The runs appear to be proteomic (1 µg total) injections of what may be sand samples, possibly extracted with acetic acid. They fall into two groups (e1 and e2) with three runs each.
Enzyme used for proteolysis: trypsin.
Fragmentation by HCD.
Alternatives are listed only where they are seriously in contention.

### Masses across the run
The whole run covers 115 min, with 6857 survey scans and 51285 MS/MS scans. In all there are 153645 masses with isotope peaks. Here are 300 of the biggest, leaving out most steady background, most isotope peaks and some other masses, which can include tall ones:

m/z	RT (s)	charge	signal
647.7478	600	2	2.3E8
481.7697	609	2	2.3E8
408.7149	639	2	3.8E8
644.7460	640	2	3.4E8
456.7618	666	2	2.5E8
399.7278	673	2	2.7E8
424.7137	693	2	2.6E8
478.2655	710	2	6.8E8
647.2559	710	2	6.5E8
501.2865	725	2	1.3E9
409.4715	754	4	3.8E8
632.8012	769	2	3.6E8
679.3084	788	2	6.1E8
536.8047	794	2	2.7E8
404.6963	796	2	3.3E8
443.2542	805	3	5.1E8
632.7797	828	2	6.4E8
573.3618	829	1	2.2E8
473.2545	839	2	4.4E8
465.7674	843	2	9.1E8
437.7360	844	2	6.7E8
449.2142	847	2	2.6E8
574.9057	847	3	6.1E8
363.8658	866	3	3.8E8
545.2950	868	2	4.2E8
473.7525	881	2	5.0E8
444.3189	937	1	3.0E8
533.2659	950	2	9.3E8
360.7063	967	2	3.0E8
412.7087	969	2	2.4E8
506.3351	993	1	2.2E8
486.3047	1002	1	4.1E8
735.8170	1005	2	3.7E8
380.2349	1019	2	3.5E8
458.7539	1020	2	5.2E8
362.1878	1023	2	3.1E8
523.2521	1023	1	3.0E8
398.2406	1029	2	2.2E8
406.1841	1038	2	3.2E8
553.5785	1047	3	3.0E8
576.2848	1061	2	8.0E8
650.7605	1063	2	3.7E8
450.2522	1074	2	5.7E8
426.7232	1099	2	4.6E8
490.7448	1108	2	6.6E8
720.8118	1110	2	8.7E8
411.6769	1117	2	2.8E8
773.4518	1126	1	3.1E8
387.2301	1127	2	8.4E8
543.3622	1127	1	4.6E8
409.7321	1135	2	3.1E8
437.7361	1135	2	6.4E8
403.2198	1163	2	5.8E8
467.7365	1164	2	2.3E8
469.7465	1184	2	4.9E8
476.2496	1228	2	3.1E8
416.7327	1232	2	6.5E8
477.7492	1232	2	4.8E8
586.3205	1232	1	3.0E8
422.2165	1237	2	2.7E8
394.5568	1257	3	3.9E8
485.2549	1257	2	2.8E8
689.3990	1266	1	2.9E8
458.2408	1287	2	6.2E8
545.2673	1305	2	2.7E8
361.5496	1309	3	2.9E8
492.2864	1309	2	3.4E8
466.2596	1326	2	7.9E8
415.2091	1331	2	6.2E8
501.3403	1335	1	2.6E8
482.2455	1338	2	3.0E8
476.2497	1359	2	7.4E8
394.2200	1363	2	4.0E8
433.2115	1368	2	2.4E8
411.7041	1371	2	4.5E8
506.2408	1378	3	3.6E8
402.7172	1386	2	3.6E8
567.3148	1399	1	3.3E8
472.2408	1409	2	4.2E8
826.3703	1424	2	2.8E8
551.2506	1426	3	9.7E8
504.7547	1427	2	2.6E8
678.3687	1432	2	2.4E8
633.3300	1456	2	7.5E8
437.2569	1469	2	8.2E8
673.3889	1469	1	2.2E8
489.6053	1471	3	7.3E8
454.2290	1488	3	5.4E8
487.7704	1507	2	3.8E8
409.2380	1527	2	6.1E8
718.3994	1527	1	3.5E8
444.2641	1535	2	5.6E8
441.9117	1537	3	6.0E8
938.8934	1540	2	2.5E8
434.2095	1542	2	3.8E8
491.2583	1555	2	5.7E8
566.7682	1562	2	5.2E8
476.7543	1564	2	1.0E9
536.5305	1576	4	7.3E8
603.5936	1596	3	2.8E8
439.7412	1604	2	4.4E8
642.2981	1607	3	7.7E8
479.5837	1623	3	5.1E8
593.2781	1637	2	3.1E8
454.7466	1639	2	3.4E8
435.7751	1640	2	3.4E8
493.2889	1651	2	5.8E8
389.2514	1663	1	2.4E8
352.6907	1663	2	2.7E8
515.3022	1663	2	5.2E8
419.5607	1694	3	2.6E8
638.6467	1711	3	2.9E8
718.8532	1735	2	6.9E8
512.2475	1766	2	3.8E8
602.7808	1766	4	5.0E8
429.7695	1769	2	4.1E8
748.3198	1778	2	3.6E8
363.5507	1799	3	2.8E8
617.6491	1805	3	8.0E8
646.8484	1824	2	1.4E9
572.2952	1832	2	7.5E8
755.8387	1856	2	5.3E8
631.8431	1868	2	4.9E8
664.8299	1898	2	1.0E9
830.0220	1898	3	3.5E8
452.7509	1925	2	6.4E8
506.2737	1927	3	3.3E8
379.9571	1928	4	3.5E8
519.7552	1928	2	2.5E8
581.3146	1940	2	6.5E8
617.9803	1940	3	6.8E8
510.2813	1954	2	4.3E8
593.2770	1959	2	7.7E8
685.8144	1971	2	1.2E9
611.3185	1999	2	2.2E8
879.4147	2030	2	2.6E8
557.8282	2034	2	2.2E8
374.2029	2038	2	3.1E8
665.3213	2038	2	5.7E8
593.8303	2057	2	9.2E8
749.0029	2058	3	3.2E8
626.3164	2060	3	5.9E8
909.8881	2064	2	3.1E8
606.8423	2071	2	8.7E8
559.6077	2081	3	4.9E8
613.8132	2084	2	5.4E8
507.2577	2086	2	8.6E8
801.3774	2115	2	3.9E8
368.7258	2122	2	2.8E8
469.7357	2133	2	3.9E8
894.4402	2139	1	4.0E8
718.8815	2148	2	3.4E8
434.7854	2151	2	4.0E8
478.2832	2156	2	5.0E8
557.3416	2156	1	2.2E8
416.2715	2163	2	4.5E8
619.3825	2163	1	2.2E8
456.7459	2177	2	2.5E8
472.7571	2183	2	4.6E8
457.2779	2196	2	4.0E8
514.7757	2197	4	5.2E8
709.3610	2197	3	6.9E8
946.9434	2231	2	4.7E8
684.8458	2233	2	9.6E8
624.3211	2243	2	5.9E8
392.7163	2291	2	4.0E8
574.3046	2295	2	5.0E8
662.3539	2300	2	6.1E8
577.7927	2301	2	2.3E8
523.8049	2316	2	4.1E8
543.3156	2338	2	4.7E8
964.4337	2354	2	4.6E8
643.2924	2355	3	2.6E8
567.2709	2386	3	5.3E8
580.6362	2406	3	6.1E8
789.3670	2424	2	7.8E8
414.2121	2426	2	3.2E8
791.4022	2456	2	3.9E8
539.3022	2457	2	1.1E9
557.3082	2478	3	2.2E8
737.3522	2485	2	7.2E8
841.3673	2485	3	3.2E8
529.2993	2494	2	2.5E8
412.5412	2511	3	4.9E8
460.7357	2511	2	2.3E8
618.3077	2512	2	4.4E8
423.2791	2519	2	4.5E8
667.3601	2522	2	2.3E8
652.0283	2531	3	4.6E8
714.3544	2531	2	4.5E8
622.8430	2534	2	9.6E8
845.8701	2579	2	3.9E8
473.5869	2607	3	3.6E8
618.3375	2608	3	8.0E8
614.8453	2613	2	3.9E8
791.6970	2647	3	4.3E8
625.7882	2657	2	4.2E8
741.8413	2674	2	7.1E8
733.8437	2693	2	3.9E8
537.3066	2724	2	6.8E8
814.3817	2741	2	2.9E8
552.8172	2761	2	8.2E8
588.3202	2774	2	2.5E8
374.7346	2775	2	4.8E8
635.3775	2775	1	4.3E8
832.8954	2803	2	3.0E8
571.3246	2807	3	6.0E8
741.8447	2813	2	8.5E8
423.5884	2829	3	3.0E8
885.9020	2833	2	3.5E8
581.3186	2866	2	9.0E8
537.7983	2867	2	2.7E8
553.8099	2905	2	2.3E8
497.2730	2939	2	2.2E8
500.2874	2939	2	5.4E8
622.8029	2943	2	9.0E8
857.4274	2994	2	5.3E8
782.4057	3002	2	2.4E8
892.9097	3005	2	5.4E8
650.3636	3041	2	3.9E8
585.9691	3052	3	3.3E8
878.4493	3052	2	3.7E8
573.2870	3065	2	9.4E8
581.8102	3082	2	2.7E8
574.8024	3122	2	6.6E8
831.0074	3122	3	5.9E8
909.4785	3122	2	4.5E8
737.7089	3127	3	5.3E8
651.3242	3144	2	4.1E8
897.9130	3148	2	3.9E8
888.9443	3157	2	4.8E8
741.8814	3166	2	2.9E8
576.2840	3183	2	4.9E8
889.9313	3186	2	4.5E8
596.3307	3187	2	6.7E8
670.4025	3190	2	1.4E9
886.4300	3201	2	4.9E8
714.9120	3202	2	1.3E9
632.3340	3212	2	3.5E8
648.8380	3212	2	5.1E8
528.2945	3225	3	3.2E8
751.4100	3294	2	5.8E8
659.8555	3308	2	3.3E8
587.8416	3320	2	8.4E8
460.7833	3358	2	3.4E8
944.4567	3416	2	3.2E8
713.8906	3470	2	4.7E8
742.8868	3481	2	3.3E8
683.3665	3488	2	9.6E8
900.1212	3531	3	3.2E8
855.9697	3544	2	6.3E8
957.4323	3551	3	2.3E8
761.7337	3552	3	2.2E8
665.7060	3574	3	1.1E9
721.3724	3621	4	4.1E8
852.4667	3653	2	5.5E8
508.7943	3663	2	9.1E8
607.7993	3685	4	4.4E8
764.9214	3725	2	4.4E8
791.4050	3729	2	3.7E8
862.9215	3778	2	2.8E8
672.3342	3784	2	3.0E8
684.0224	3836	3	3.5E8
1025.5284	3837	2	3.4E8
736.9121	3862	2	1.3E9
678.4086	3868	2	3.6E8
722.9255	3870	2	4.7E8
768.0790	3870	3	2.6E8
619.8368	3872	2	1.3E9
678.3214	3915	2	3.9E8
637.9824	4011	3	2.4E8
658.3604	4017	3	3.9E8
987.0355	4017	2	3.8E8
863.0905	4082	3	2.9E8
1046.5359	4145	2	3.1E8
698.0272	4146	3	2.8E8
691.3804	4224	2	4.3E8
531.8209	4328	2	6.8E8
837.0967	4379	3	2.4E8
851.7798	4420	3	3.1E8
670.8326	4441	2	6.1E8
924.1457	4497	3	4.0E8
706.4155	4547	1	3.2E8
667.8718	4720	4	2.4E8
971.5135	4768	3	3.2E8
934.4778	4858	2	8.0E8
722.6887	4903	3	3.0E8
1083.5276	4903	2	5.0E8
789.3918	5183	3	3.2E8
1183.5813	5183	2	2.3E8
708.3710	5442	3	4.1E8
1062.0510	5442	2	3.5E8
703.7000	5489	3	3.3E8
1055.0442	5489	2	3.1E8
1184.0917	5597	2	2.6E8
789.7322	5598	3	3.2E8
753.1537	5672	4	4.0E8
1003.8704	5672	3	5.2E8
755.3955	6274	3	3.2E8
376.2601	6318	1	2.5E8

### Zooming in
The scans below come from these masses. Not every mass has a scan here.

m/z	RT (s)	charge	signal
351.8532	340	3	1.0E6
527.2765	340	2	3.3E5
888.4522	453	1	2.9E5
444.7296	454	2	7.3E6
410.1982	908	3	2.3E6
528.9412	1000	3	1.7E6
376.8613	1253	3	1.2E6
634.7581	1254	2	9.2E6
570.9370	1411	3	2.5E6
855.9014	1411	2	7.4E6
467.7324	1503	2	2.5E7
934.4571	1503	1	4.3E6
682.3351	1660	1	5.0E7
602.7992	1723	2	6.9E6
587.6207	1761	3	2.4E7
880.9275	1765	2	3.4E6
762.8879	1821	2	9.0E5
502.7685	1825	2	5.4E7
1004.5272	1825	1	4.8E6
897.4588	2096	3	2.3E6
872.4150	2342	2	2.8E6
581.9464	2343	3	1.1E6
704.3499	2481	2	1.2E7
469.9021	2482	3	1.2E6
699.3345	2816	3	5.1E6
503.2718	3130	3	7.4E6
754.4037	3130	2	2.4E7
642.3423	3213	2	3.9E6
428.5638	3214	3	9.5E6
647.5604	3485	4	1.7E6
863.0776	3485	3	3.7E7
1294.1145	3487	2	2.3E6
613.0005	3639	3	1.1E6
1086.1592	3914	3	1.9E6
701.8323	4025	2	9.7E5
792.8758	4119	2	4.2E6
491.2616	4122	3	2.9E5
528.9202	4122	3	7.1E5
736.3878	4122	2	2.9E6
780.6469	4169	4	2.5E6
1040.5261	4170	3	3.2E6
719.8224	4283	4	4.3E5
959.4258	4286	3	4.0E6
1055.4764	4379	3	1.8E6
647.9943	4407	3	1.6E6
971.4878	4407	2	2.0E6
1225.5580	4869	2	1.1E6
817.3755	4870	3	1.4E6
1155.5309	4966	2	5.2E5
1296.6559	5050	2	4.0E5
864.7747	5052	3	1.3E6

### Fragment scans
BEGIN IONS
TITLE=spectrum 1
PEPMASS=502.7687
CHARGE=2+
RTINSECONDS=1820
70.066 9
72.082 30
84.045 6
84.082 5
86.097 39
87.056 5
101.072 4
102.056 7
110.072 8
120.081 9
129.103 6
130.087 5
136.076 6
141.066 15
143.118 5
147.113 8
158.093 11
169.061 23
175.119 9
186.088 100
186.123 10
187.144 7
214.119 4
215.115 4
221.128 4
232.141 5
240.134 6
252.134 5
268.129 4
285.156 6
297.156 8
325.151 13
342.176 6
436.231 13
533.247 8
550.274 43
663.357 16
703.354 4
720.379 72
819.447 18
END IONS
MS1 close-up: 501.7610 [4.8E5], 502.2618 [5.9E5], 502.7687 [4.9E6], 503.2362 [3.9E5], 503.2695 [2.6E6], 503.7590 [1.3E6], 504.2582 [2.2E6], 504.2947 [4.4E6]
Plausible peptides:
#1 ANVGINGFGR (confidence 99%)
Peak labels:
y(1) 175.119
y(2) 232.141
y(4) 436.231
y(5) 550.274
y(6) 663.357
y(7) 720.379
y(8) 819.447
b(2) 186.088
b(3) 285.156
b(4) 342.176
y(2)-NH3 215.115
y(5)-NH3 533.247
y(7)-NH3 703.354
b(2)-NH3 169.061
b(3)-NH3 268.129
b(4)-NH3 325.151
a(2) 158.093
int. NV-CO 186.123
int. NV 214.119
Imm-V 72.082
Imm-L/I 86.097
Imm-N 87.056
Imm-F 120.081

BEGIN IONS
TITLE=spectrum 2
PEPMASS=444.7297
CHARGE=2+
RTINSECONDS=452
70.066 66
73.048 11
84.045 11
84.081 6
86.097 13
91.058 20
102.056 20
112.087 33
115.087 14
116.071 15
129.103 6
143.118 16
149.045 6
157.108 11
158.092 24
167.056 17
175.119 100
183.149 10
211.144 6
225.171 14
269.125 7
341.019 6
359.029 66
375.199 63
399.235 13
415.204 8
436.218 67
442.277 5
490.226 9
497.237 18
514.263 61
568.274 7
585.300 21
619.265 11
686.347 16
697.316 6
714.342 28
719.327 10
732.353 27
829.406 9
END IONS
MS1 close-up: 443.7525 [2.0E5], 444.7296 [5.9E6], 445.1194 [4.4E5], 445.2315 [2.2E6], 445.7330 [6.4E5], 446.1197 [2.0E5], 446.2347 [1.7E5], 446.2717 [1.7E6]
Plausible peptides:
#1 RLEDAER (confidence 99%)
Peak labels:
y(1) 175.119
y(3) 375.199
y(4) 490.226
y(5) 619.265
y(6) 732.353
b(3) 399.235
b(4) 514.263
b(5) 585.300
b(6) 714.342
y(1)-H2O 157.108
y(1)-NH3 158.092
b(4)-NH3 497.237
b(5)-NH3 568.274
b(6)-NH3 697.316
a(6) 686.347
precursor-NH3^2+ 436.218
Imm-E-H2O 84.045
Imm-L/I 86.097
Imm-E 102.056
Imm-R-NH3 112.087

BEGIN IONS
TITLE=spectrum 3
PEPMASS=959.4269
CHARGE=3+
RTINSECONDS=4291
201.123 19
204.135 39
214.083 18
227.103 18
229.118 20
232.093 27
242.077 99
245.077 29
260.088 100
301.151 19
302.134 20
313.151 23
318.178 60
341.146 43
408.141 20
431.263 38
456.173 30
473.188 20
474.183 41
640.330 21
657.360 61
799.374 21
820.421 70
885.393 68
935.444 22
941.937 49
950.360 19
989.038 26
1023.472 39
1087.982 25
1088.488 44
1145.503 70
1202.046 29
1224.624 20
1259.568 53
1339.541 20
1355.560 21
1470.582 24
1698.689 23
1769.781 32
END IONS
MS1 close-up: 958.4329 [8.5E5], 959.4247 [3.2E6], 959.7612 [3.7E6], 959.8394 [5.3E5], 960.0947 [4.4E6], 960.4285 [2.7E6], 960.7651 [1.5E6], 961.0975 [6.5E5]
Plausible peptides:
#1 DGSVDLDEYIGDMYRPDDYPELNGK (confidence 99%)
Peak labels:
y(2) 204.135
y(3) 318.178
y(4) 431.263
y(6) 657.360
y(7) 820.421
y(8) 935.444
y(13)^2+ 799.374
y(15) 1769.781
y(15)^2+ 885.393
y(16)^2+ 941.937
y(17)^2+ 1023.472
y(18)^2+ 1087.982
y(19)^2+ 1145.503
y(20)^2+ 1202.046
y(21)^2+ 1259.568
b(3) 260.088
b(5) 474.183
y(3)-NH3 301.151
y(6)-NH3 640.330
b(3)-H2O 242.077
b(4)-H2O 341.146
b(5)-H2O 456.173
a(3) 232.093
int. DL-CO 201.123
int. PE 227.103
int. DL 229.118
int. DE 245.077
int. SVD 302.134
int. DEY 408.141
int. DLDE 473.188
y(18)^2+ isotope 1088.488

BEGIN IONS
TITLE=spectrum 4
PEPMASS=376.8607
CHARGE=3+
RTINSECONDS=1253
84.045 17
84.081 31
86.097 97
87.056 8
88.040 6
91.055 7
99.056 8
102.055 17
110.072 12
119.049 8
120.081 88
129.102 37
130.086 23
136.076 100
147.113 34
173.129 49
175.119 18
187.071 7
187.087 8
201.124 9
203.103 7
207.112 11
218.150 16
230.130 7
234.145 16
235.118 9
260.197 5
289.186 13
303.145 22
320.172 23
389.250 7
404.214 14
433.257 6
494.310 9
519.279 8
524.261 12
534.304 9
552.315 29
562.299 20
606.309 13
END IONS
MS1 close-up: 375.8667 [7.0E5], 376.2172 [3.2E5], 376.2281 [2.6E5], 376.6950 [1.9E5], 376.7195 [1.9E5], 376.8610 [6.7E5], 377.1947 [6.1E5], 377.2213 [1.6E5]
Plausible peptides:
#1 YRIEYDAAK (confidence 99%)
Peak labels:
y(1) 147.113
y(2) 218.150
y(3) 289.186
y(4) 404.214
b(2) 320.172
b(3) 433.257
b(4) 562.299
y(1)-H2O 129.102
y(1)-NH3 130.086
y(2)-NH3 201.124
b(2)-NH3 303.145
a(4) 534.304
int. DA 187.071
Imm-E-H2O 84.045
Imm-K-NH3 84.081
Imm-L/I 86.097
Imm-D 88.040
Imm-E 102.055
Imm-Y 136.076

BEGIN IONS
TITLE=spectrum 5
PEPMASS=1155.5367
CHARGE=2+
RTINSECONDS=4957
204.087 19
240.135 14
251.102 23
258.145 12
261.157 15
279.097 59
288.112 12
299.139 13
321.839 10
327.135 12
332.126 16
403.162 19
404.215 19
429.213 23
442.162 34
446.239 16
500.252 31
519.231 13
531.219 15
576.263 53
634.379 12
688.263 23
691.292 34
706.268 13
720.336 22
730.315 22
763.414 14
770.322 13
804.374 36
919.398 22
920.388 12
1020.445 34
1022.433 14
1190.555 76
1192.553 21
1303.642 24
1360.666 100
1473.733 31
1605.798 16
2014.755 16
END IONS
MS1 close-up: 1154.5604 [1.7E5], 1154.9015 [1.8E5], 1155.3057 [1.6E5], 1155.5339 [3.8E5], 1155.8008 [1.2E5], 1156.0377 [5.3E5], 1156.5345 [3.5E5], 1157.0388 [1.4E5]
Plausible peptides:
#1 DYYYTMLGLGLTDLDGDEQK (confidence 90%)
Peak labels:
y(3) 404.215
y(5) 576.263
y(6) 691.292
y(7) 804.374
y(8) 919.398
y(9) 1020.445
y(11) 1190.555
y(12) 1303.642
y(13) 1360.666
y(14) 1473.733
b(2) 279.097
b(3) 442.162
b(5) 706.268
y(2)-NH3 258.145
b(5)-H2O 688.263
a(2) 251.102
int. YY-CO 299.139
int. YY 327.135

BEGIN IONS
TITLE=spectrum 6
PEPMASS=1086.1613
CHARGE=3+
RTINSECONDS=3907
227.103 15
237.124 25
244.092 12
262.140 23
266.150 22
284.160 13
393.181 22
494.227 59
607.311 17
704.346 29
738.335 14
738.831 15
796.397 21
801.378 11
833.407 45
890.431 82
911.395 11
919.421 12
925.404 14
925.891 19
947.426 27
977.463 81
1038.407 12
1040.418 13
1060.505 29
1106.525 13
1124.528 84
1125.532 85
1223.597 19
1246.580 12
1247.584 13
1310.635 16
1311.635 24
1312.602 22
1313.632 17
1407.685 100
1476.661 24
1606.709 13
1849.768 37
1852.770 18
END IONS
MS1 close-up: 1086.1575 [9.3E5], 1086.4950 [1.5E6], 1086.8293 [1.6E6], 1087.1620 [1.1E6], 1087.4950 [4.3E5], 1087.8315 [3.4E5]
Plausible peptides:
#1 YTGSSSNLHIWNDMNEPSVFSGPEITMDK (confidence 99%)
Peak labels:
y(2) 262.140
y(3) 393.181
y(4) 494.227
y(5) 607.311
y(7) 833.407
y(8) 890.431
y(9) 977.463
y(10) 1124.528
y(11) 1223.597
y(12) 1310.635
y(13) 1407.685
y(13)^2+ 704.346
b(9) 947.426
b(10) 1060.505
b(11) 1246.580
b(13)^2+ 738.335
b(14) 1606.709
b(16) 1849.768
b(16)^2+ 925.404
y(10)-H2O 1106.525
a(2) 237.124
int. EP 227.103
int. NE 244.092
int. PSV-H2O 266.150
int. PSV 284.160
b(13)^2+ isotope 738.831
y(10) isotope 1125.532
b(11) isotope 1247.584
y(12) isotope 1311.635

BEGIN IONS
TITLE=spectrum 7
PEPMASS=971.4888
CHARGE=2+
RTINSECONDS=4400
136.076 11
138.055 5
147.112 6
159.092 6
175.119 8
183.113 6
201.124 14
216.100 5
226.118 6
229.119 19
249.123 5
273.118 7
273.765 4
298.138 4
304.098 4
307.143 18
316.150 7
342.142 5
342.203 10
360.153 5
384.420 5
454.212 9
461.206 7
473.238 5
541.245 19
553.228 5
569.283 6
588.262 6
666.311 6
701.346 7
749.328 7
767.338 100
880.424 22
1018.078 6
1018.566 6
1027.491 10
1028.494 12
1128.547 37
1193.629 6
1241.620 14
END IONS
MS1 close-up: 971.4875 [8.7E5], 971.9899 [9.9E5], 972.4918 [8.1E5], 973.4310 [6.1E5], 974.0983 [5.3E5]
Plausible peptides:
#1 LDLSSNAITFLPESFC[Carbamidomethyl]K (confidence 99%)
Peak labels:
y(1) 147.112
y(2) 307.143
y(3) 454.212
y(4) 541.245
y(6) 767.338
y(7) 880.424
y(8) 1027.491
y(9) 1128.547
y(10) 1241.620
b(2) 229.119
b(3) 342.203
b(7) 701.346
y(6)-H2O 749.328
a(2) 201.124
int. TF 249.123
int. SNA 273.118
int. DLS-H2O 298.138
int. DLS 316.150
int. SSNA 360.153
int. PESF 461.206
y(8) isotope 1028.494

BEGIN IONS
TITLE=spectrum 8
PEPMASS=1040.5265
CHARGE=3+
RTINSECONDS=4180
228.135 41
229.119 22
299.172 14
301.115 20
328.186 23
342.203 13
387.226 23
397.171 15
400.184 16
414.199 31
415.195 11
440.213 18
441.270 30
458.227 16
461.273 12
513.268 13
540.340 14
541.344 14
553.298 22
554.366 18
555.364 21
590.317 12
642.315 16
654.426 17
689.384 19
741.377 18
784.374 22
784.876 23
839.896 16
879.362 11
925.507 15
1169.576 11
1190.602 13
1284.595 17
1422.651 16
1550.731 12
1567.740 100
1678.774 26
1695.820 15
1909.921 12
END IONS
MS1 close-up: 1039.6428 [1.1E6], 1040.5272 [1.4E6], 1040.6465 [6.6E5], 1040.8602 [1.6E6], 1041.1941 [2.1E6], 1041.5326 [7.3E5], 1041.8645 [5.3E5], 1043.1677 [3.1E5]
Plausible peptides:
#1 LNADVEVIDLQTIQPWDEDHVVESVQK (confidence 99%)
Peak labels:
y(4) 461.273
y(5) 590.317
y(6) 689.384
y(8) 925.507
y(10) 1169.576
y(11) 1284.595
y(13) 1567.740
y(13)^2+ 784.374
y(14) 1695.820
y(16) 1909.921
b(2) 228.135
b(3) 299.172
b(4) 414.199
b(5) 513.268
b(6) 642.315
b(7) 741.377
y(13)-NH3 1550.731
y(14)-NH3 1678.774
y(14)-NH3^2+ 839.896
b(4)-NH3 397.171
int. VE 229.119
int. NAD 301.115
int. VEV 328.186
int. EVI 342.203
int. NADV 400.184
int. VEVI 441.270
int. DLQT 458.227
y(13)^2+ isotope 784.876

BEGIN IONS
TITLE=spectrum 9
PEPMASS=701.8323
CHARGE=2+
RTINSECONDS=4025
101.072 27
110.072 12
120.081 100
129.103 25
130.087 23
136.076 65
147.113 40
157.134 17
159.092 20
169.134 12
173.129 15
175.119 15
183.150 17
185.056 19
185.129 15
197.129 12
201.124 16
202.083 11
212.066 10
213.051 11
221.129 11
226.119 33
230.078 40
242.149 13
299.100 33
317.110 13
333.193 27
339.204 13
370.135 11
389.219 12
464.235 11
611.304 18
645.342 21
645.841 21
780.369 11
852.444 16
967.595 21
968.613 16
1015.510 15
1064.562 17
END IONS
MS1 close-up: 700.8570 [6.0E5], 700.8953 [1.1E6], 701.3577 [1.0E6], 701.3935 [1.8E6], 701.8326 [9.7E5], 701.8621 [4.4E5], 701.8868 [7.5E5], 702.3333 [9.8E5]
Plausible peptides:
#1 DNSAYLQFMWK (confidence 90%)
Peak labels:
y(1) 147.113
y(2) 333.193
y(3) 464.235
y(4) 611.304
y(6) 852.444
y(7) 1015.510
b(2) 230.078
b(3) 317.110
y(1)-H2O 129.103
y(1)-NH3 130.087
b(2)-H2O 212.066
b(2)-NH3 213.051
b(3)-H2O 299.100
b(4)-H2O 370.135
a(2) 202.083
int. LQ 242.149
int. LQF 389.219
Imm-Q 101.072
Imm-F 120.081
Imm-Y 136.076
Imm-W 159.092

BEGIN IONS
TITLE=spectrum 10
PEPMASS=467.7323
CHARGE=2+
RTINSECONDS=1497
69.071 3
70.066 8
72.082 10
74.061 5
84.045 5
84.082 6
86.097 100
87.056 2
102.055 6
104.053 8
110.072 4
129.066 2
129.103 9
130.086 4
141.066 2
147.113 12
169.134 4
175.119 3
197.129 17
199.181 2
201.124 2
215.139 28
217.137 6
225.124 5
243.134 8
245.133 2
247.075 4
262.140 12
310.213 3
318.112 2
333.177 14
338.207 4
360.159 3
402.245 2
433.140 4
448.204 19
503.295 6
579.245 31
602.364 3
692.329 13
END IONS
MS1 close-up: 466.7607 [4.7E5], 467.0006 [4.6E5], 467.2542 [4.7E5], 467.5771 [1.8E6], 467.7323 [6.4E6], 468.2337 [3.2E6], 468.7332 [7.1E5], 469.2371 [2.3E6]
Plausible peptides:
#1 ELIMDADK (confidence 99%)
Peak labels:
y(1) 147.113
y(2) 262.140
y(3) 333.177
y(4) 448.204
y(5) 579.245
y(6) 692.329
b(2) 243.134
y(1)-H2O 129.103
y(1)-NH3 130.086
b(2)-H2O 225.124
b(3)-H2O 338.207
a(1) 102.055
a(2) 215.139
int. IM-CO 217.137
int. IM 245.133
int. MD 247.075
int. MDA 318.112
int. IMD 360.159
int. MDAD 433.140
Imm-E-H2O 84.045
Imm-K-NH3 84.082
Imm-L/I 86.097
Imm-M 104.053

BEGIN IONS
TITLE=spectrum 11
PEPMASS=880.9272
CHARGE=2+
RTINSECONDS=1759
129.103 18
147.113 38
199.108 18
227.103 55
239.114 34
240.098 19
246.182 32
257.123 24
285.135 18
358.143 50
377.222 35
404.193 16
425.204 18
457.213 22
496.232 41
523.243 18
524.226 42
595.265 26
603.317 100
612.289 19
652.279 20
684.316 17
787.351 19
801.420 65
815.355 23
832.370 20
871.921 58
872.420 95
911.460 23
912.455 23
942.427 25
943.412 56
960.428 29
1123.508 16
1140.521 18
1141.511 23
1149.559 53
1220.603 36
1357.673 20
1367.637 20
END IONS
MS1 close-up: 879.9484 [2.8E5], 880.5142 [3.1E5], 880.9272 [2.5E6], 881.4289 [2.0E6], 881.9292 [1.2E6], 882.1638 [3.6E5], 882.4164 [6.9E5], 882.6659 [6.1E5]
Plausible peptides:
#1 QQFHAGYQPTPEMVK (confidence 99%)
Peak labels:
y(1) 147.113
y(2) 246.182
y(3) 377.222
y(5) 603.317
y(7) 801.420
y(10) 1149.559
y(11) 1220.603
y(12) 1357.673
b(2) 257.123
b(3) 404.193
b(5) 612.289
b(7) 832.370
b(8) 960.428
y(1)-H2O 129.103
y(8)-H2O 911.460
y(8)-NH3 912.455
b(2)-H2O 239.114
b(2)-NH3 240.098
b(4)-H2O 523.243
b(4)-NH3 524.226
b(5)-NH3 595.265
b(6)-NH3 652.279
b(7)-NH3 815.355
b(8)-H2O 942.427
b(8)-NH3 943.412
b(10)-H2O 1140.521
b(10)-NH3 1141.511
b(12)-NH3^2+ 684.316
precursor-H2O^2+ 871.921
precursor-NH3^2+ 872.420
int. PT 199.108
int. PE 227.103
int. FH 285.135
int. PEM 358.143
int. PTPE 425.204
int. PEMV 457.213

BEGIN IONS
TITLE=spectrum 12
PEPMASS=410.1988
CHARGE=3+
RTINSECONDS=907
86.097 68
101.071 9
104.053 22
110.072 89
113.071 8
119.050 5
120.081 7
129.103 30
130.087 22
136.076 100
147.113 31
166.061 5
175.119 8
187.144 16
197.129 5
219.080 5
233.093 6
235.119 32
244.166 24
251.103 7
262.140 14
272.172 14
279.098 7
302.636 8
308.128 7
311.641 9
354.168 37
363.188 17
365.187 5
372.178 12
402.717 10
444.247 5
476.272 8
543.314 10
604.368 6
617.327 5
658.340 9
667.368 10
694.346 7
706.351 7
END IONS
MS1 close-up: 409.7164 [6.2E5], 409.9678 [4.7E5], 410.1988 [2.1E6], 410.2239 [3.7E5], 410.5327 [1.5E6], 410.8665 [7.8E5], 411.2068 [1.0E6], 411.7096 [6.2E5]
Plausible peptides:
#1 HPHYSMLTDK (confidence 99%)
Peak labels:
y(1) 147.113
y(2) 262.140
y(3) 363.188
y(4) 476.272
y(6) 694.346
b(2) 235.119
b(3) 372.178
b(5)^2+ 311.641
y(1)-H2O 129.103
y(1)-NH3 130.087
b(3)-H2O 354.168
b(5)-H2O^2+ 302.636
int. SM 219.080
int. YS-H2O 233.093
int. YS 251.103
Imm-L/I 86.097
Imm-M 104.053
Imm-H 110.072
Imm-Y 136.076

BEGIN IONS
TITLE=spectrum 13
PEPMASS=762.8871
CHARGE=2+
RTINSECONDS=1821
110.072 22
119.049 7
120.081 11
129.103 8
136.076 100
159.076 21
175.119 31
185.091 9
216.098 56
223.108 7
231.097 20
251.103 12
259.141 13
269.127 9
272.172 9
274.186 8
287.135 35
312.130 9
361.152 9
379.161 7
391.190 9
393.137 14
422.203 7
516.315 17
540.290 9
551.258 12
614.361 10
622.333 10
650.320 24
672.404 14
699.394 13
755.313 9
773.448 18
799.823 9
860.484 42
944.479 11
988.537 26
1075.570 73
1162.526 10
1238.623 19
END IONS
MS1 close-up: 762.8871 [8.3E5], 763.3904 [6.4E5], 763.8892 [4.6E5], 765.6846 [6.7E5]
Plausible peptides:
#1 SAGAYSQSTGVEIVR (confidence 99%)
Peak labels:
y(1) 175.119
y(2) 274.186
y(4) 516.315
y(6) 672.404
y(7) 773.448
y(8) 860.484
y(9) 988.537
y(10) 1075.570
b(2) 159.076
b(3) 216.098
b(4) 287.135
b(4)-H2O 269.127
a(4) 259.141
int. YS-CO 223.108
int. YS 251.103
int. YSQ-H2O 361.152
int. YSQ 379.161
Imm-Y 136.076

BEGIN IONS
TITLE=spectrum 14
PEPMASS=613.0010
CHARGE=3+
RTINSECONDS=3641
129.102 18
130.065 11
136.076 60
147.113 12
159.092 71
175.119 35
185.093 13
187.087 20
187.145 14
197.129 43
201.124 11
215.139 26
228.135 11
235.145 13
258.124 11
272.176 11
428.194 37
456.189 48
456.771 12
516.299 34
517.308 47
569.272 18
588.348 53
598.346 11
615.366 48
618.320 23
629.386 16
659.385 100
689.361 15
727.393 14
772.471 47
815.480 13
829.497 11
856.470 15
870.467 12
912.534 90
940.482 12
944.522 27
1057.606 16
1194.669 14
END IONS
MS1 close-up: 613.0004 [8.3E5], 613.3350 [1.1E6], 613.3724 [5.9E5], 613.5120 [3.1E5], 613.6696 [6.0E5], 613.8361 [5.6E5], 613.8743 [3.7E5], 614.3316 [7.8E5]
Plausible peptides:
#1 VGMVQQHLDTVLPMLR (confidence 90%)
Peak labels:
y(1) 175.119
y(4) 516.299
y(5) 629.386
y(7) 829.497
y(8) 944.522
y(9) 1057.606
y(10) 1194.669
a(2) 129.102

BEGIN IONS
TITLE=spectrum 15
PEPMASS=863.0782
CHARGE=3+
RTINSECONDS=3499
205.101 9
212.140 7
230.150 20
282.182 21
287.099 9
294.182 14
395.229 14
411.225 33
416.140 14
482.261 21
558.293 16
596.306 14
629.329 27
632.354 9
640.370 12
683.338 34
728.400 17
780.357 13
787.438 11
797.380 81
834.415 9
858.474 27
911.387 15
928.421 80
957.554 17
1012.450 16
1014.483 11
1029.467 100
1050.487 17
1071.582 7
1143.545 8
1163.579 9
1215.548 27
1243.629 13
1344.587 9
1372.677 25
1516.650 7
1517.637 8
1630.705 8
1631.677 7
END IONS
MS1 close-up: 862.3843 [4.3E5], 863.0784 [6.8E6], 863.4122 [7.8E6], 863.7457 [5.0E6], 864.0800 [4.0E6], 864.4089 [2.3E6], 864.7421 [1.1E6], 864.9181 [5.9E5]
Plausible peptides:
#1 TKPALEFAVNGDEWTMNSNSTFK (confidence 99%)
Peak labels:
y(2) 294.182
y(3) 395.229
y(4) 482.261
y(5) 596.306
y(6) 683.338
y(7) 797.380
y(8) 928.421
y(9) 1029.467
y(10) 1215.548
y(11) 1344.587
y(13) 1516.650
b(2) 230.150
b(6) 640.370
b(7) 787.438
b(8) 858.474
b(10) 1071.582
b(12) 1243.629
b(13) 1372.677
y(7)-NH3 780.357
y(8)-NH3 911.387
y(9)-NH3 1012.450
b(2)-H2O 212.140
int. PAL 282.182
int. NGD 287.099
int. PALE 411.225
int. NGDE 416.140
int. PALEF 558.293
int. PALEFA 629.329

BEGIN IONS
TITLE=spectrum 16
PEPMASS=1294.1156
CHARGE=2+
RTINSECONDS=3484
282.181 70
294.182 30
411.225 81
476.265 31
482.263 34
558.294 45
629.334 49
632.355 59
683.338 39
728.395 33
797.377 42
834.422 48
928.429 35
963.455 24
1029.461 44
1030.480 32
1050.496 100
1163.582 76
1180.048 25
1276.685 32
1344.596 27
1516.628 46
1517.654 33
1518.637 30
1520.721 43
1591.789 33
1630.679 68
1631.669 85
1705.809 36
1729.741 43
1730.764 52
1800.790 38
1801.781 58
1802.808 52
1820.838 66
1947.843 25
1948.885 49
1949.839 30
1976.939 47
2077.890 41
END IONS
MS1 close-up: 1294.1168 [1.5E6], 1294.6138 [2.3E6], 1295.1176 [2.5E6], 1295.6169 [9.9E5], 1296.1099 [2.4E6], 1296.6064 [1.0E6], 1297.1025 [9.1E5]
Same neutral mass as scan 15, at another charge and at about the same time. Shared peaks include that scan's y(2), y(4), y(6), y(7), y(8), y(9), y(11) and y(13).
Plausible peptides:
#1 TKPALEFAVNGDEWTMNSNSTFK (confidence 99%)
Peak labels:
y(2) 294.182
y(4) 482.263
y(6) 683.338
y(7) 797.377
y(8) 928.429
y(9) 1029.461
y(11) 1344.596
y(13) 1516.628
y(14) 1630.679
y(15) 1729.741
y(16) 1800.790
y(17) 1947.843
int. PAL 282.181
int. PALE 411.225
int. PALEF 558.294
int. PALEFA 629.334
y(14) isotope 1631.669
y(16) isotope 1801.781

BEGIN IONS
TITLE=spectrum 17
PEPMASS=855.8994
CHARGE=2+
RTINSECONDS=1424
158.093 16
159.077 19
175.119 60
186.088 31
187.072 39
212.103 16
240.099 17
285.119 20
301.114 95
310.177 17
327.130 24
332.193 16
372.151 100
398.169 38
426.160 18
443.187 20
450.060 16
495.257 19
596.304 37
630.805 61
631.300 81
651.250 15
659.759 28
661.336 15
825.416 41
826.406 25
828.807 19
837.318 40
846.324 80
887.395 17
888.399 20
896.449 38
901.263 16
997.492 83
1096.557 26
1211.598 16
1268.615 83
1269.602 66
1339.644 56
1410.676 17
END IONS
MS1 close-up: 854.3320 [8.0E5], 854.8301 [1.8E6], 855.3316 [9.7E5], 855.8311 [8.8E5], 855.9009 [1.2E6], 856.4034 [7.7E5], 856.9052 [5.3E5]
Plausible peptides:
#1 DANAAGDVTATQTNAYK (confidence 99%)
Peak labels:
y(2) 310.177
y(4) 495.257
y(5) 596.304
y(7) 825.416
y(8) 896.449
y(9) 997.492
y(10) 1096.557
y(11) 1211.598
y(12) 1268.615
y(13) 1339.644
y(14) 1410.676
b(2) 187.072
b(3) 301.114
b(4) 372.151
b(5) 443.187
b(5)-NH3 426.160
a(2) 159.077
int. AN-CO 158.093
int. AN 186.088

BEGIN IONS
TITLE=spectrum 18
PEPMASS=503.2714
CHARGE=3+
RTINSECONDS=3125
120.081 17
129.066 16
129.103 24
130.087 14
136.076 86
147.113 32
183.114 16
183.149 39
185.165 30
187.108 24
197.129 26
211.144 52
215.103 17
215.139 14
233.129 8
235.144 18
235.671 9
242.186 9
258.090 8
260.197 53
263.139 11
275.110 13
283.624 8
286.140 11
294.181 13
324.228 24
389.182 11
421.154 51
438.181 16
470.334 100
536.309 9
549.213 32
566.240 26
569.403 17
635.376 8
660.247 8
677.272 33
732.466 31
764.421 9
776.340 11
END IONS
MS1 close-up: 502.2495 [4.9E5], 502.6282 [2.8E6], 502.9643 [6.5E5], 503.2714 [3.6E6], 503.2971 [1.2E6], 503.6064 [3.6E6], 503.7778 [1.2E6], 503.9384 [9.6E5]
Plausible peptides:
#1 C[Carbamidomethyl]PYQQVYVPILK (confidence 99%)
Peak labels:
y(1) 147.113
y(2) 260.197
y(4) 470.334
y(4)^2+ 235.671
y(5) 569.403
y(6) 732.466
b(2) 258.090
b(3) 421.154
b(4) 549.213
b(5) 677.272
b(6) 776.340
y(1)-H2O 129.103
y(1)-NH3 130.087
y(2)-H2O 242.186
b(5)-NH3 660.247
int. PI-CO 183.149
int. VP 197.129
int. PI 211.144
int. VY-CO 235.144
int. VY 263.139
int. PIL 324.228
int. PYQ 389.182
Imm-Y 136.076

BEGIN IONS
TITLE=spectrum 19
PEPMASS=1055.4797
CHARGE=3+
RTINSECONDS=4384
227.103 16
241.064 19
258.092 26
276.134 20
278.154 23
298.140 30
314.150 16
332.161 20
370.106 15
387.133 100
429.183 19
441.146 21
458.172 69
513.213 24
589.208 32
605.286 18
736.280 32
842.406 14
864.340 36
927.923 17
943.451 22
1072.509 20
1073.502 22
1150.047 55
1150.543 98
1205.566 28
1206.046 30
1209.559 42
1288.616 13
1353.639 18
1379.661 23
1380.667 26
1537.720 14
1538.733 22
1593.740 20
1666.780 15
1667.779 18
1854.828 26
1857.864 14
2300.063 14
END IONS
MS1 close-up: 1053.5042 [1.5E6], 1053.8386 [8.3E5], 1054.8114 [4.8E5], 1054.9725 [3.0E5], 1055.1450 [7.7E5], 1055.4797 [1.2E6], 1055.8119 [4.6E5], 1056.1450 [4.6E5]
Plausible peptides: unknown

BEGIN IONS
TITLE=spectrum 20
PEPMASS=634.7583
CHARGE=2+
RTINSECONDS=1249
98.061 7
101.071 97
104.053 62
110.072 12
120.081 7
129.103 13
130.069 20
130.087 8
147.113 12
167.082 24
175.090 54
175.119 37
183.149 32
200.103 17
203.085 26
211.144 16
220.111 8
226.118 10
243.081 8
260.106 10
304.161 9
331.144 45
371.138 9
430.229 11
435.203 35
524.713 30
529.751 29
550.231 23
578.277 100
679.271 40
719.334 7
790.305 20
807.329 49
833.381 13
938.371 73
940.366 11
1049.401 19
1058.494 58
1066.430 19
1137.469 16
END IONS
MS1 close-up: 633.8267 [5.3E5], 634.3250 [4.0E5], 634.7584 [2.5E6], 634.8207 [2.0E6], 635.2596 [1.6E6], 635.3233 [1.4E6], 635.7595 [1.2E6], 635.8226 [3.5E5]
Plausible peptides:
#1 MAQMQEDMER (confidence 99%)
Peak labels:
y(1) 175.119
y(2) 304.161
y(3) 435.203
y(4) 550.231
y(5) 679.271
y(6) 807.329
y(7) 938.371
y(8) 1066.430
y(9) 1137.469
b(2) 203.085
b(3) 331.144
y(6)-NH3 790.305
y(8)-NH3 1049.401
y(8)-H2O^2+ 524.713
a(2) 175.090
int. AQ 200.103
int. QM 260.106
Imm-Q 101.071
Imm-M 104.053

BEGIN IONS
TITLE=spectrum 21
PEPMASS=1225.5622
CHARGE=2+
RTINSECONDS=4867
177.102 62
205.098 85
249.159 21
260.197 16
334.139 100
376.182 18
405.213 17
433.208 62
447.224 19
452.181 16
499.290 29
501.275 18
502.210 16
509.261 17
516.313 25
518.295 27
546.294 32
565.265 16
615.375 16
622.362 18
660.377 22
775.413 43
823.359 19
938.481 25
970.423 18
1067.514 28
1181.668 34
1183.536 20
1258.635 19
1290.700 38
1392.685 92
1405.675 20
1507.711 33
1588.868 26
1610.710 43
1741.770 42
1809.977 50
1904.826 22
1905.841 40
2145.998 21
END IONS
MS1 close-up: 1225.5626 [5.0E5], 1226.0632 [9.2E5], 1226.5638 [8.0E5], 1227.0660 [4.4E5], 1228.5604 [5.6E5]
Plausible peptides:
#1 FEVLYMC[Carbamidomethyl]DPIDEYC[Carbamidomethyl]VQQLK (confidence 99%)
Peak labels:
y(2) 260.197
y(4) 516.313
y(5) 615.375
y(6) 775.413
y(7) 938.481
y(8) 1067.514
y(11) 1392.685
y(12) 1507.711
b(3) 376.182
y(4)-NH3 499.290

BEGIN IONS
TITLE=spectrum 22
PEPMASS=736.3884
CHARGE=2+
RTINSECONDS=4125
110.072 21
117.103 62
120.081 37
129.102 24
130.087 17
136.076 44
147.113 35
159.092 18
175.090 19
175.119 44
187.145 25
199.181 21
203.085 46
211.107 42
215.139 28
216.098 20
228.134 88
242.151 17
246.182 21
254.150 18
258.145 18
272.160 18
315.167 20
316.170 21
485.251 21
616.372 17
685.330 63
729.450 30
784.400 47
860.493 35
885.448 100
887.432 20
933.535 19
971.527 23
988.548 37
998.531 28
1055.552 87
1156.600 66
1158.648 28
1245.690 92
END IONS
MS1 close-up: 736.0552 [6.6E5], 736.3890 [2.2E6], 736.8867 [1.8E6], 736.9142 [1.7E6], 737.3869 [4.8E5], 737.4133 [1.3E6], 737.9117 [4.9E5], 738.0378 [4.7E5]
Plausible peptides:
#1 VCLTGLTVAEYFR (confidence 99%)
Peak labels:
y(1) 175.119
y(3) 485.251
y(5) 685.330
y(6) 784.400
y(7) 885.448
y(8) 998.531
y(9) 1055.552
y(10) 1156.600
b(2) 203.085
b(3) 316.170
a(2) 175.090
int. LT-CO 187.145
int. LT 215.139
int. LTG-H2O 254.150
int. LTG 272.160
Imm-F 120.081
Imm-Y 136.076

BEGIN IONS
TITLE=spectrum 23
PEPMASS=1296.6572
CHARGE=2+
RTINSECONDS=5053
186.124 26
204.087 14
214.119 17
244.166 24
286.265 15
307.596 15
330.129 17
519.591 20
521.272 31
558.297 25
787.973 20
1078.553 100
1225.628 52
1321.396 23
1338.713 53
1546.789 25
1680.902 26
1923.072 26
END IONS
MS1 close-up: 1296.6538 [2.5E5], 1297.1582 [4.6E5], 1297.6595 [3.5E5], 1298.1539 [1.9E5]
Plausible peptides:
#1 NVEEAAGNGAELVLFPEAFIGGYPK (confidence 90%)
Peak labels:
y(2) 244.166
y(5) 521.272
y(10) 1078.553
y(11) 1225.628
y(12) 1338.713
b(2) 214.119
a(2) 186.124
int. EEA 330.129

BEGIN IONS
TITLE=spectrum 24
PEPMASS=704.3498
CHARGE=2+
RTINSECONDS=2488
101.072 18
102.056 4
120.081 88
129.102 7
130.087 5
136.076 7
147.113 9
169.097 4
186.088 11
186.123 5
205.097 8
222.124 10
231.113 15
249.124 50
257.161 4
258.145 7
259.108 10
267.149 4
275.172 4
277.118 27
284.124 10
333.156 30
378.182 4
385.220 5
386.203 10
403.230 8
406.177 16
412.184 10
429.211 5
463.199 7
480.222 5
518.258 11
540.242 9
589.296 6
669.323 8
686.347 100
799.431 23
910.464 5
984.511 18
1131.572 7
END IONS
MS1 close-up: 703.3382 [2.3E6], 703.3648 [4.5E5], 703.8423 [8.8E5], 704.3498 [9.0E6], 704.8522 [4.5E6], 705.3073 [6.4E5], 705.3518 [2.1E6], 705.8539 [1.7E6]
Plausible peptides:
#1 EFFGQLPADQQK (confidence 99%)
Peak labels:
y(1) 147.113
y(2) 275.172
y(3) 403.230
y(4) 518.258
y(5) 589.296
y(6) 686.347
y(7) 799.431
y(9) 984.511
y(10) 1131.572
b(2) 277.118
y(1)-H2O 129.102
y(1)-NH3 130.087
y(2)-H2O 257.161
y(2)-NH3 258.145
y(3)-H2O 385.220
y(3)-NH3 386.203
y(6)-NH3 669.323
y(8)-NH3 910.464
b(2)-H2O 259.108
b(3)-H2O 406.177
b(4)-H2O 463.199
a(1) 102.056
a(2) 249.124
int. PA 169.097
int. GQ 186.088
int. FG 205.097
int. PAD 284.124
int. FGQ 333.156
int. PADQ 412.184
int. FFGQ 480.222
int. PADQQ 540.242
Imm-Q 101.072
Imm-F 120.081

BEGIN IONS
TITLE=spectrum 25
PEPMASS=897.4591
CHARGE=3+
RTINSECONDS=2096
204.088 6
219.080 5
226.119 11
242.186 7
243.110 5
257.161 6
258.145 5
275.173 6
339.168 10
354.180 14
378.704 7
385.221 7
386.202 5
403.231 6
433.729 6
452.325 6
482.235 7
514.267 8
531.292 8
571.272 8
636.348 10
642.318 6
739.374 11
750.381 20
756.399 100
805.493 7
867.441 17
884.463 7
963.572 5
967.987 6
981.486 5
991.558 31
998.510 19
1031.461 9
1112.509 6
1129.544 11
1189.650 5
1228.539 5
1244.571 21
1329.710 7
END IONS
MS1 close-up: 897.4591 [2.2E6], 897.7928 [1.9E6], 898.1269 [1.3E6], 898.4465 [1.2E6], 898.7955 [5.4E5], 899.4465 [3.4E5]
Plausible peptides:
#1 KLPIGPAQGEPTGTVDMNQPQQQQK (confidence 99%)
Peak labels:
y(2) 275.173
y(3) 403.231
y(4) 531.292
y(6) 756.399
y(6)^2+ 378.704
y(7) 884.463
y(8) 998.510
y(9) 1129.544
y(10) 1244.571
b(2) 242.186
b(4) 452.325
b(8) 805.493
b(10) 991.558
b(12) 1189.650
b(19)^2+ 967.987
y(2)-H2O 257.161
y(2)-NH3 258.145
y(3)-H2O 385.221
y(3)-NH3 386.202
y(4)-NH3 514.267
y(5)-NH3 642.318
y(6)-NH3 739.374
y(7)-NH3 867.441
y(8)-NH3 981.486
y(9)-NH3 1112.509
b(14)-H2O 1329.710
int. QP 226.119
int. NQ 243.110
int. QPQ 354.180
int. QPQQ 482.235
int. PTGTVD 571.272

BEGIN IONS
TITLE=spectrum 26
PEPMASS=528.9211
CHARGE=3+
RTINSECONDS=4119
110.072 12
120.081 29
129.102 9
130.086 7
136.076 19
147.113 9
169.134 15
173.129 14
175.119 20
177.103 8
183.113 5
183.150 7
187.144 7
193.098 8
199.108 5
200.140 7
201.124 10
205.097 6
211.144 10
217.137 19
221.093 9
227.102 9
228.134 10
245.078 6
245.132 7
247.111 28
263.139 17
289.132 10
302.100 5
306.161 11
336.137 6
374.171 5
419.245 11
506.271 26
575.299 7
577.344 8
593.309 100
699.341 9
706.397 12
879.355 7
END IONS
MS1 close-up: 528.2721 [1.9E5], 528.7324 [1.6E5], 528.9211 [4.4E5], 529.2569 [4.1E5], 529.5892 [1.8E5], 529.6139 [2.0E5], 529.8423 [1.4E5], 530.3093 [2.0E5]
Plausible peptides:
#1 IMGFADDEISSIMR (confidence 99%)
Peak labels:
y(1) 175.119
y(2) 306.161
y(3) 419.245
y(4) 506.271
y(5) 593.309
y(6) 706.397
b(2) 245.132
b(8) 879.355
y(2)-NH3 289.132
y(5)-H2O 575.299
a(2) 217.137
int. IS-CO 173.129
int. GF-CO 177.103
int. IS-H2O 183.113
int. IS 201.124
int. GF 205.097
int. DE 245.078
int. ADD 302.100
int. MGF 336.137
Imm-F 120.081

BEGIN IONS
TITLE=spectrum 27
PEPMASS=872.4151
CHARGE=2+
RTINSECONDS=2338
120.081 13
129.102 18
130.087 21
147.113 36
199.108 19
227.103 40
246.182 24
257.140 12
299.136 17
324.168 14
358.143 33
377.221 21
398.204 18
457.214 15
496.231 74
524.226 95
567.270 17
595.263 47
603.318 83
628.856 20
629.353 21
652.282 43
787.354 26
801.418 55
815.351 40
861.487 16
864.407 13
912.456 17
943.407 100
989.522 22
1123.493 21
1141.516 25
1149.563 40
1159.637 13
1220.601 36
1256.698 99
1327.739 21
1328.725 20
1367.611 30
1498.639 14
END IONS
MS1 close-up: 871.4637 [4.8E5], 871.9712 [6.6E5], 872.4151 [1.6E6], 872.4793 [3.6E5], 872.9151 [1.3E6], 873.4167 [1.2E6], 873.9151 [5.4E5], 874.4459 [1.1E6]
Against scan 11, this peptide measures about 17.02 Da lighter. Recurring here: scan 11's y(1), y(2), y(3), y(5), y(7), y(10) and y(11). Shifted by that mass: scan 11's b(5) to 595.263, b(7) to 815.351, b(8) to 943.407.
Plausible peptides:
#1 [Gln->pyro-Glu]-QQFHAGYQPTPEMVK (confidence 99%)
Peak labels:
y(1) 147.113
y(2) 246.182
y(3) 377.221
y(5) 603.318
y(7) 801.418
y(10) 1149.563
y(11) 1220.601
b(4) 524.226
b(5) 595.263
b(6) 652.282
b(7) 815.351
b(8) 943.407
b(10) 1141.516
b(12) 1367.611
b(13) 1498.639
y(1)-H2O 129.102
y(1)-NH3 130.087
y(8)-NH3 912.456
b(10)-H2O 1123.493
a(4) 496.231
a(5) 567.270
a(7) 787.354
int. PT 199.108
int. PE 227.103
int. PEM 358.143
int. PEMV 457.214
Imm-F 120.081

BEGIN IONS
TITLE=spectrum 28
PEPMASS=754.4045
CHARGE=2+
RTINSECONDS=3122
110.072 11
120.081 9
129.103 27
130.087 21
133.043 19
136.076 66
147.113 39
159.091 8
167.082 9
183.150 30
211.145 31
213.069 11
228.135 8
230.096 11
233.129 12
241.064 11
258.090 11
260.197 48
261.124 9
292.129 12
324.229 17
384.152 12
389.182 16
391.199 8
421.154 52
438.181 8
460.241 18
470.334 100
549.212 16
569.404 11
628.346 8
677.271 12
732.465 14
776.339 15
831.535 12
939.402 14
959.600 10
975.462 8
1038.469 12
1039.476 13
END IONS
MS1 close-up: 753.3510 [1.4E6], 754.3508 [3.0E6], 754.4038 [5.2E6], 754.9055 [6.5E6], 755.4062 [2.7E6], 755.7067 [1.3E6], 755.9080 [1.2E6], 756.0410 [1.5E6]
The same neutral mass as scan 18, in a different charge state and at about the same time. Recurring here: that scan's b(4), b(5), b(6), y(1), y(2), y(4), y(5) and y(6).
Plausible peptides:
#1 C[Carbamidomethyl]PYQQVYVPILK (confidence 98%)
Peak labels:
y(1) 147.113
y(2) 260.197
y(4) 470.334
y(5) 569.404
y(6) 732.465
y(7) 831.535
y(8) 959.600
b(2) 258.090
b(3) 421.154
b(4) 549.212
b(5) 677.271
b(6) 776.339
b(7) 939.402
b(8) 1038.469
y(1)-H2O 129.103
y(1)-NH3 130.087
a(1) 133.043
a(2) 230.096
int. PI-CO 183.150
int. PI 211.145
int. QV 228.135
int. PY-CO 233.129
int. PY 261.124
int. YQ 292.129
int. PIL 324.229
int. PYQ 389.182
int. QVY 391.199
Imm-Y 136.076
b(8) isotope 1039.476

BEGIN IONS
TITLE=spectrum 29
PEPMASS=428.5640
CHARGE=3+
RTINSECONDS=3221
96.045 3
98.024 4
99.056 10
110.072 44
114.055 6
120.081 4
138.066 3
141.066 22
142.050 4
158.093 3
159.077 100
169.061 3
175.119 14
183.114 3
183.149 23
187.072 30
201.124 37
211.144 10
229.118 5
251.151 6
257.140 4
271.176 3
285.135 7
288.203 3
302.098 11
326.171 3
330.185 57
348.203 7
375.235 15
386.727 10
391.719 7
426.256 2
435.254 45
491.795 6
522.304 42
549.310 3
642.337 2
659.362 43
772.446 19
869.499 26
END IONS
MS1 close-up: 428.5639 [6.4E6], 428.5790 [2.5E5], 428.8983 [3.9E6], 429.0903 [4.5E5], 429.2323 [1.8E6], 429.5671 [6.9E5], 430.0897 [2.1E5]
Plausible peptides:
#1 DADLPLHFSIR (confidence 99%)
Peak labels:
y(1) 175.119
y(2) 288.203
y(3) 375.235
y(4) 522.304
y(5) 659.362
y(5)^2+ 330.185
y(6) 772.446
y(6)^2+ 386.727
y(7) 869.499
y(7)^2+ 435.254
y(8)^2+ 491.795
y(9)^2+ 549.310
b(2) 187.072
b(3) 302.098
y(1)-NH3 158.093
y(2)-NH3 271.176
y(5)-NH3 642.337
b(2)-H2O 169.061
a(2) 159.077
int. SI-H2O 183.114
int. LP-CO 183.149
int. SI 201.124
int. LP 211.144
int. DL 229.118
int. LH 251.151
int. HF-CO 257.140
int. HF 285.135
int. DLP 326.171
int. PLH 348.203
Imm-H 110.072
Imm-F 120.081

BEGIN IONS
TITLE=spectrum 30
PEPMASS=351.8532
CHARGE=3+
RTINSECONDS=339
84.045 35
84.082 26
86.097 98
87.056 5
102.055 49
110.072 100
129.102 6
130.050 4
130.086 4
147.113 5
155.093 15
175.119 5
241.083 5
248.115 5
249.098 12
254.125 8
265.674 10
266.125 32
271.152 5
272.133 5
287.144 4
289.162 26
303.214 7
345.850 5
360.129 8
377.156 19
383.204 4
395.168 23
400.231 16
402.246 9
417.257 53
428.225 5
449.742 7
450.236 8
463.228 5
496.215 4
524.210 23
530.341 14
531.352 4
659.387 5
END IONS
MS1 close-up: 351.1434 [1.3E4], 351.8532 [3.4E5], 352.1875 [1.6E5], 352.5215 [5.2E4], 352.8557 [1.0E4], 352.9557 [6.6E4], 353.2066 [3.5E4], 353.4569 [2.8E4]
Plausible peptides:
#1 HQEEINRK (confidence 99%)
Peak labels:
y(1) 147.113
y(2) 303.214
y(3) 417.257
y(4) 530.341
y(4)^2+ 265.674
y(5) 659.387
b(2) 266.125
b(3) 395.168
b(4) 524.210
y(1)-H2O 129.102
y(1)-NH3 130.086
y(3)-NH3 400.231
y(7)-H2O^2+ 449.742
y(7)-NH3^2+ 450.236
b(2)-H2O 248.115
b(2)-NH3 249.098
b(3)-H2O 377.156
a(4) 496.215
precursor-H2O^3+ 345.850
int. NR 271.152
Imm-E-H2O 84.045
Imm-K-NH3 84.082
Imm-L/I 86.097
Imm-N 87.056
Imm-E 102.055
Imm-H 110.072

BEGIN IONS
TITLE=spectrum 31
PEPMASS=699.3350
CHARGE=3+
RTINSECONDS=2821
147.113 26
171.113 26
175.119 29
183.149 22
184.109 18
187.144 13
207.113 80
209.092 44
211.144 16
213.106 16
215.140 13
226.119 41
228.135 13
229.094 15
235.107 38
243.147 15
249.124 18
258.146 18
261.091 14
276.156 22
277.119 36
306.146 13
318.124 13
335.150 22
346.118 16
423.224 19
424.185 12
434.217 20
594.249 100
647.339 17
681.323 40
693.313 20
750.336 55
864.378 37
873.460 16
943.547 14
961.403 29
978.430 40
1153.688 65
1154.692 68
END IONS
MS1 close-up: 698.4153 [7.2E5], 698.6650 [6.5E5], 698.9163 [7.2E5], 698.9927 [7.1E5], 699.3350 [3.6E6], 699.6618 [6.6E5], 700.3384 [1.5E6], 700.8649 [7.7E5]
Plausible peptides:
#1 AVINC[Carbamidomethyl]ANGGFLNNGVC[Carbamidomethyl]VC[Carbamidomethyl]R picked at isotope +1 (confidence 75%)
#2 AVINC[Carbamidomethyl]AN[Deamidated]GGFLNNGVC[Carbamidomethyl]VC[Carbamidomethyl]R (confidence 10%)
The extra dalton could be deamidation or an isotope peak.
Peak labels for the leading candidate:
y(1) 175.119
y(2) 335.150
y(3) 434.217
y(4) 594.249
y(5) 693.313
y(6) 750.336
y(7) 864.378
y(8) 978.430
b(2) 171.113
y(2)-NH3 318.124
y(7)-NH3^2+ 424.185
y(8)-NH3 961.403
int. NGG 229.094
int. NC[Carbamidomethyl]A 346.118

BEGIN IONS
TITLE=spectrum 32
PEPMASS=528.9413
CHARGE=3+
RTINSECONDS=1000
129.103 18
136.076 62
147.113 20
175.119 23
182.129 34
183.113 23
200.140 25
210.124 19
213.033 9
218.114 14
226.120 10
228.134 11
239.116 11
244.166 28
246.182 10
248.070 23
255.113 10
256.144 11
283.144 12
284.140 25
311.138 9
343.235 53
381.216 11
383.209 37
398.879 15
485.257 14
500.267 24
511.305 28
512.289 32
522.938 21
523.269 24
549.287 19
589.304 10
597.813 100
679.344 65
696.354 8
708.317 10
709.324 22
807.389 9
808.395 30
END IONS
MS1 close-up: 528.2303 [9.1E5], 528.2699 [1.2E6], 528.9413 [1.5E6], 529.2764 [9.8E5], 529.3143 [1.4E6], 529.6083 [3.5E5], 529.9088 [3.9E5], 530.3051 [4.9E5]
Plausible peptides:
#1 QVYPQQQGRPPMR (confidence 99%)
Peak labels:
y(1) 175.119
y(4) 500.267
y(8)^2+ 485.257
y(9)^2+ 549.287
y(10)^2+ 597.813
y(10)^3+ 398.879
y(11)^2+ 679.344
b(2) 228.134
y(10)-NH3^2+ 589.304
b(2)-H2O 210.124
a(2) 200.140
precursor-H2O^3+ 522.938
precursor-NH3^3+ 523.269
int. PQ 226.120
Imm-Y 136.076

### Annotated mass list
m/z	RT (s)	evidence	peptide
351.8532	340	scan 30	HQEEINRK
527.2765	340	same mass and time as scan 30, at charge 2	HQEEINRK
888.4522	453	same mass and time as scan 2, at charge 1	RLEDAER
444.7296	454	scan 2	RLEDAER
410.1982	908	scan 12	HPHYSMLTDK
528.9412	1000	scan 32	QVYPQQQGRPPMR
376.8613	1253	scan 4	YRIEYDAAK
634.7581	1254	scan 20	MAQMQEDMER
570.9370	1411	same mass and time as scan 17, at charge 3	DANAAGDVTATQTNAYK
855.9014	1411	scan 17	DANAAGDVTATQTNAYK
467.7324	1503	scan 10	ELIMDADK
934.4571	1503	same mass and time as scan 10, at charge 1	ELIMDADK
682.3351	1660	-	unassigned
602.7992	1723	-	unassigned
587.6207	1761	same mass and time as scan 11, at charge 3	QQFHAGYQPTPEMVK
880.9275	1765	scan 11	QQFHAGYQPTPEMVK
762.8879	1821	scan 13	SAGAYSQSTGVEIVR
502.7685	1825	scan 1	ANVGINGFGR
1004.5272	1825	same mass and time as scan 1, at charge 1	ANVGINGFGR
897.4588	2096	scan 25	KLPIGPAQGEPTGTVDMNQPQQQQK
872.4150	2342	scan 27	[Gln->pyro-Glu]-QQFHAGYQPTPEMVK
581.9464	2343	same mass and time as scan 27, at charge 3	[Gln->pyro-Glu]-QQFHAGYQPTPEMVK
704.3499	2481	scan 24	EFFGQLPADQQK
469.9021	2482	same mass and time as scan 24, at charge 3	EFFGQLPADQQK
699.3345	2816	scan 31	AVINC[Carbamidomethyl]ANGGFLNNGVC[Carbamidomethyl]VC[Carbamidomethyl]R picked at isotope +1 (uncertain)
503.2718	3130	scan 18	C[Carbamidomethyl]PYQQVYVPILK
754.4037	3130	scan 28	C[Carbamidomethyl]PYQQVYVPILK
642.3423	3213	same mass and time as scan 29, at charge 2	DADLPLHFSIR
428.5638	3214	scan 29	DADLPLHFSIR
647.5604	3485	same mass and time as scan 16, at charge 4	TKPALEFAVNGDEWTMNSNSTFK
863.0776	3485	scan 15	TKPALEFAVNGDEWTMNSNSTFK
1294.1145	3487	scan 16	TKPALEFAVNGDEWTMNSNSTFK
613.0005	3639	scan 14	VGMVQQHLDTVLPMLR
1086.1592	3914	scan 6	YTGSSSNLHIWNDMNEPSVFSGPEITMDK
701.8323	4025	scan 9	DNSAYLQFMWK
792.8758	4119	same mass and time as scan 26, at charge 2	IMGFADDEISSIMR
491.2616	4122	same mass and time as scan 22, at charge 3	VCLTGLTVAEYFR
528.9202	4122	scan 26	IMGFADDEISSIMR
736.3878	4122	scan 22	VCLTGLTVAEYFR
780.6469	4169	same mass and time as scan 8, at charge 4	LNADVEVIDLQTIQPWDEDHVVESVQK
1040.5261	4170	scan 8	LNADVEVIDLQTIQPWDEDHVVESVQK
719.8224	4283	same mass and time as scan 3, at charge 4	DGSVDLDEYIGDMYRPDDYPELNGK
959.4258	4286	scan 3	DGSVDLDEYIGDMYRPDDYPELNGK
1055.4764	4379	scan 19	unassigned
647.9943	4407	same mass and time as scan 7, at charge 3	LDLSSNAITFLPESFC[Carbamidomethyl]K
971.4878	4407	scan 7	LDLSSNAITFLPESFC[Carbamidomethyl]K
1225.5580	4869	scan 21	FEVLYMC[Carbamidomethyl]DPIDEYC[Carbamidomethyl]VQQLK
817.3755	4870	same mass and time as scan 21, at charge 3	FEVLYMC[Carbamidomethyl]DPIDEYC[Carbamidomethyl]VQQLK
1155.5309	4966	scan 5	DYYYTMLGLGLTDLDGDEQK
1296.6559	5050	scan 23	NVEEAAGNGAELVLFPEAFIGGYPK
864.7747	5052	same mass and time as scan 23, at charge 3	NVEEAAGNGAELVLFPEAFIGGYPK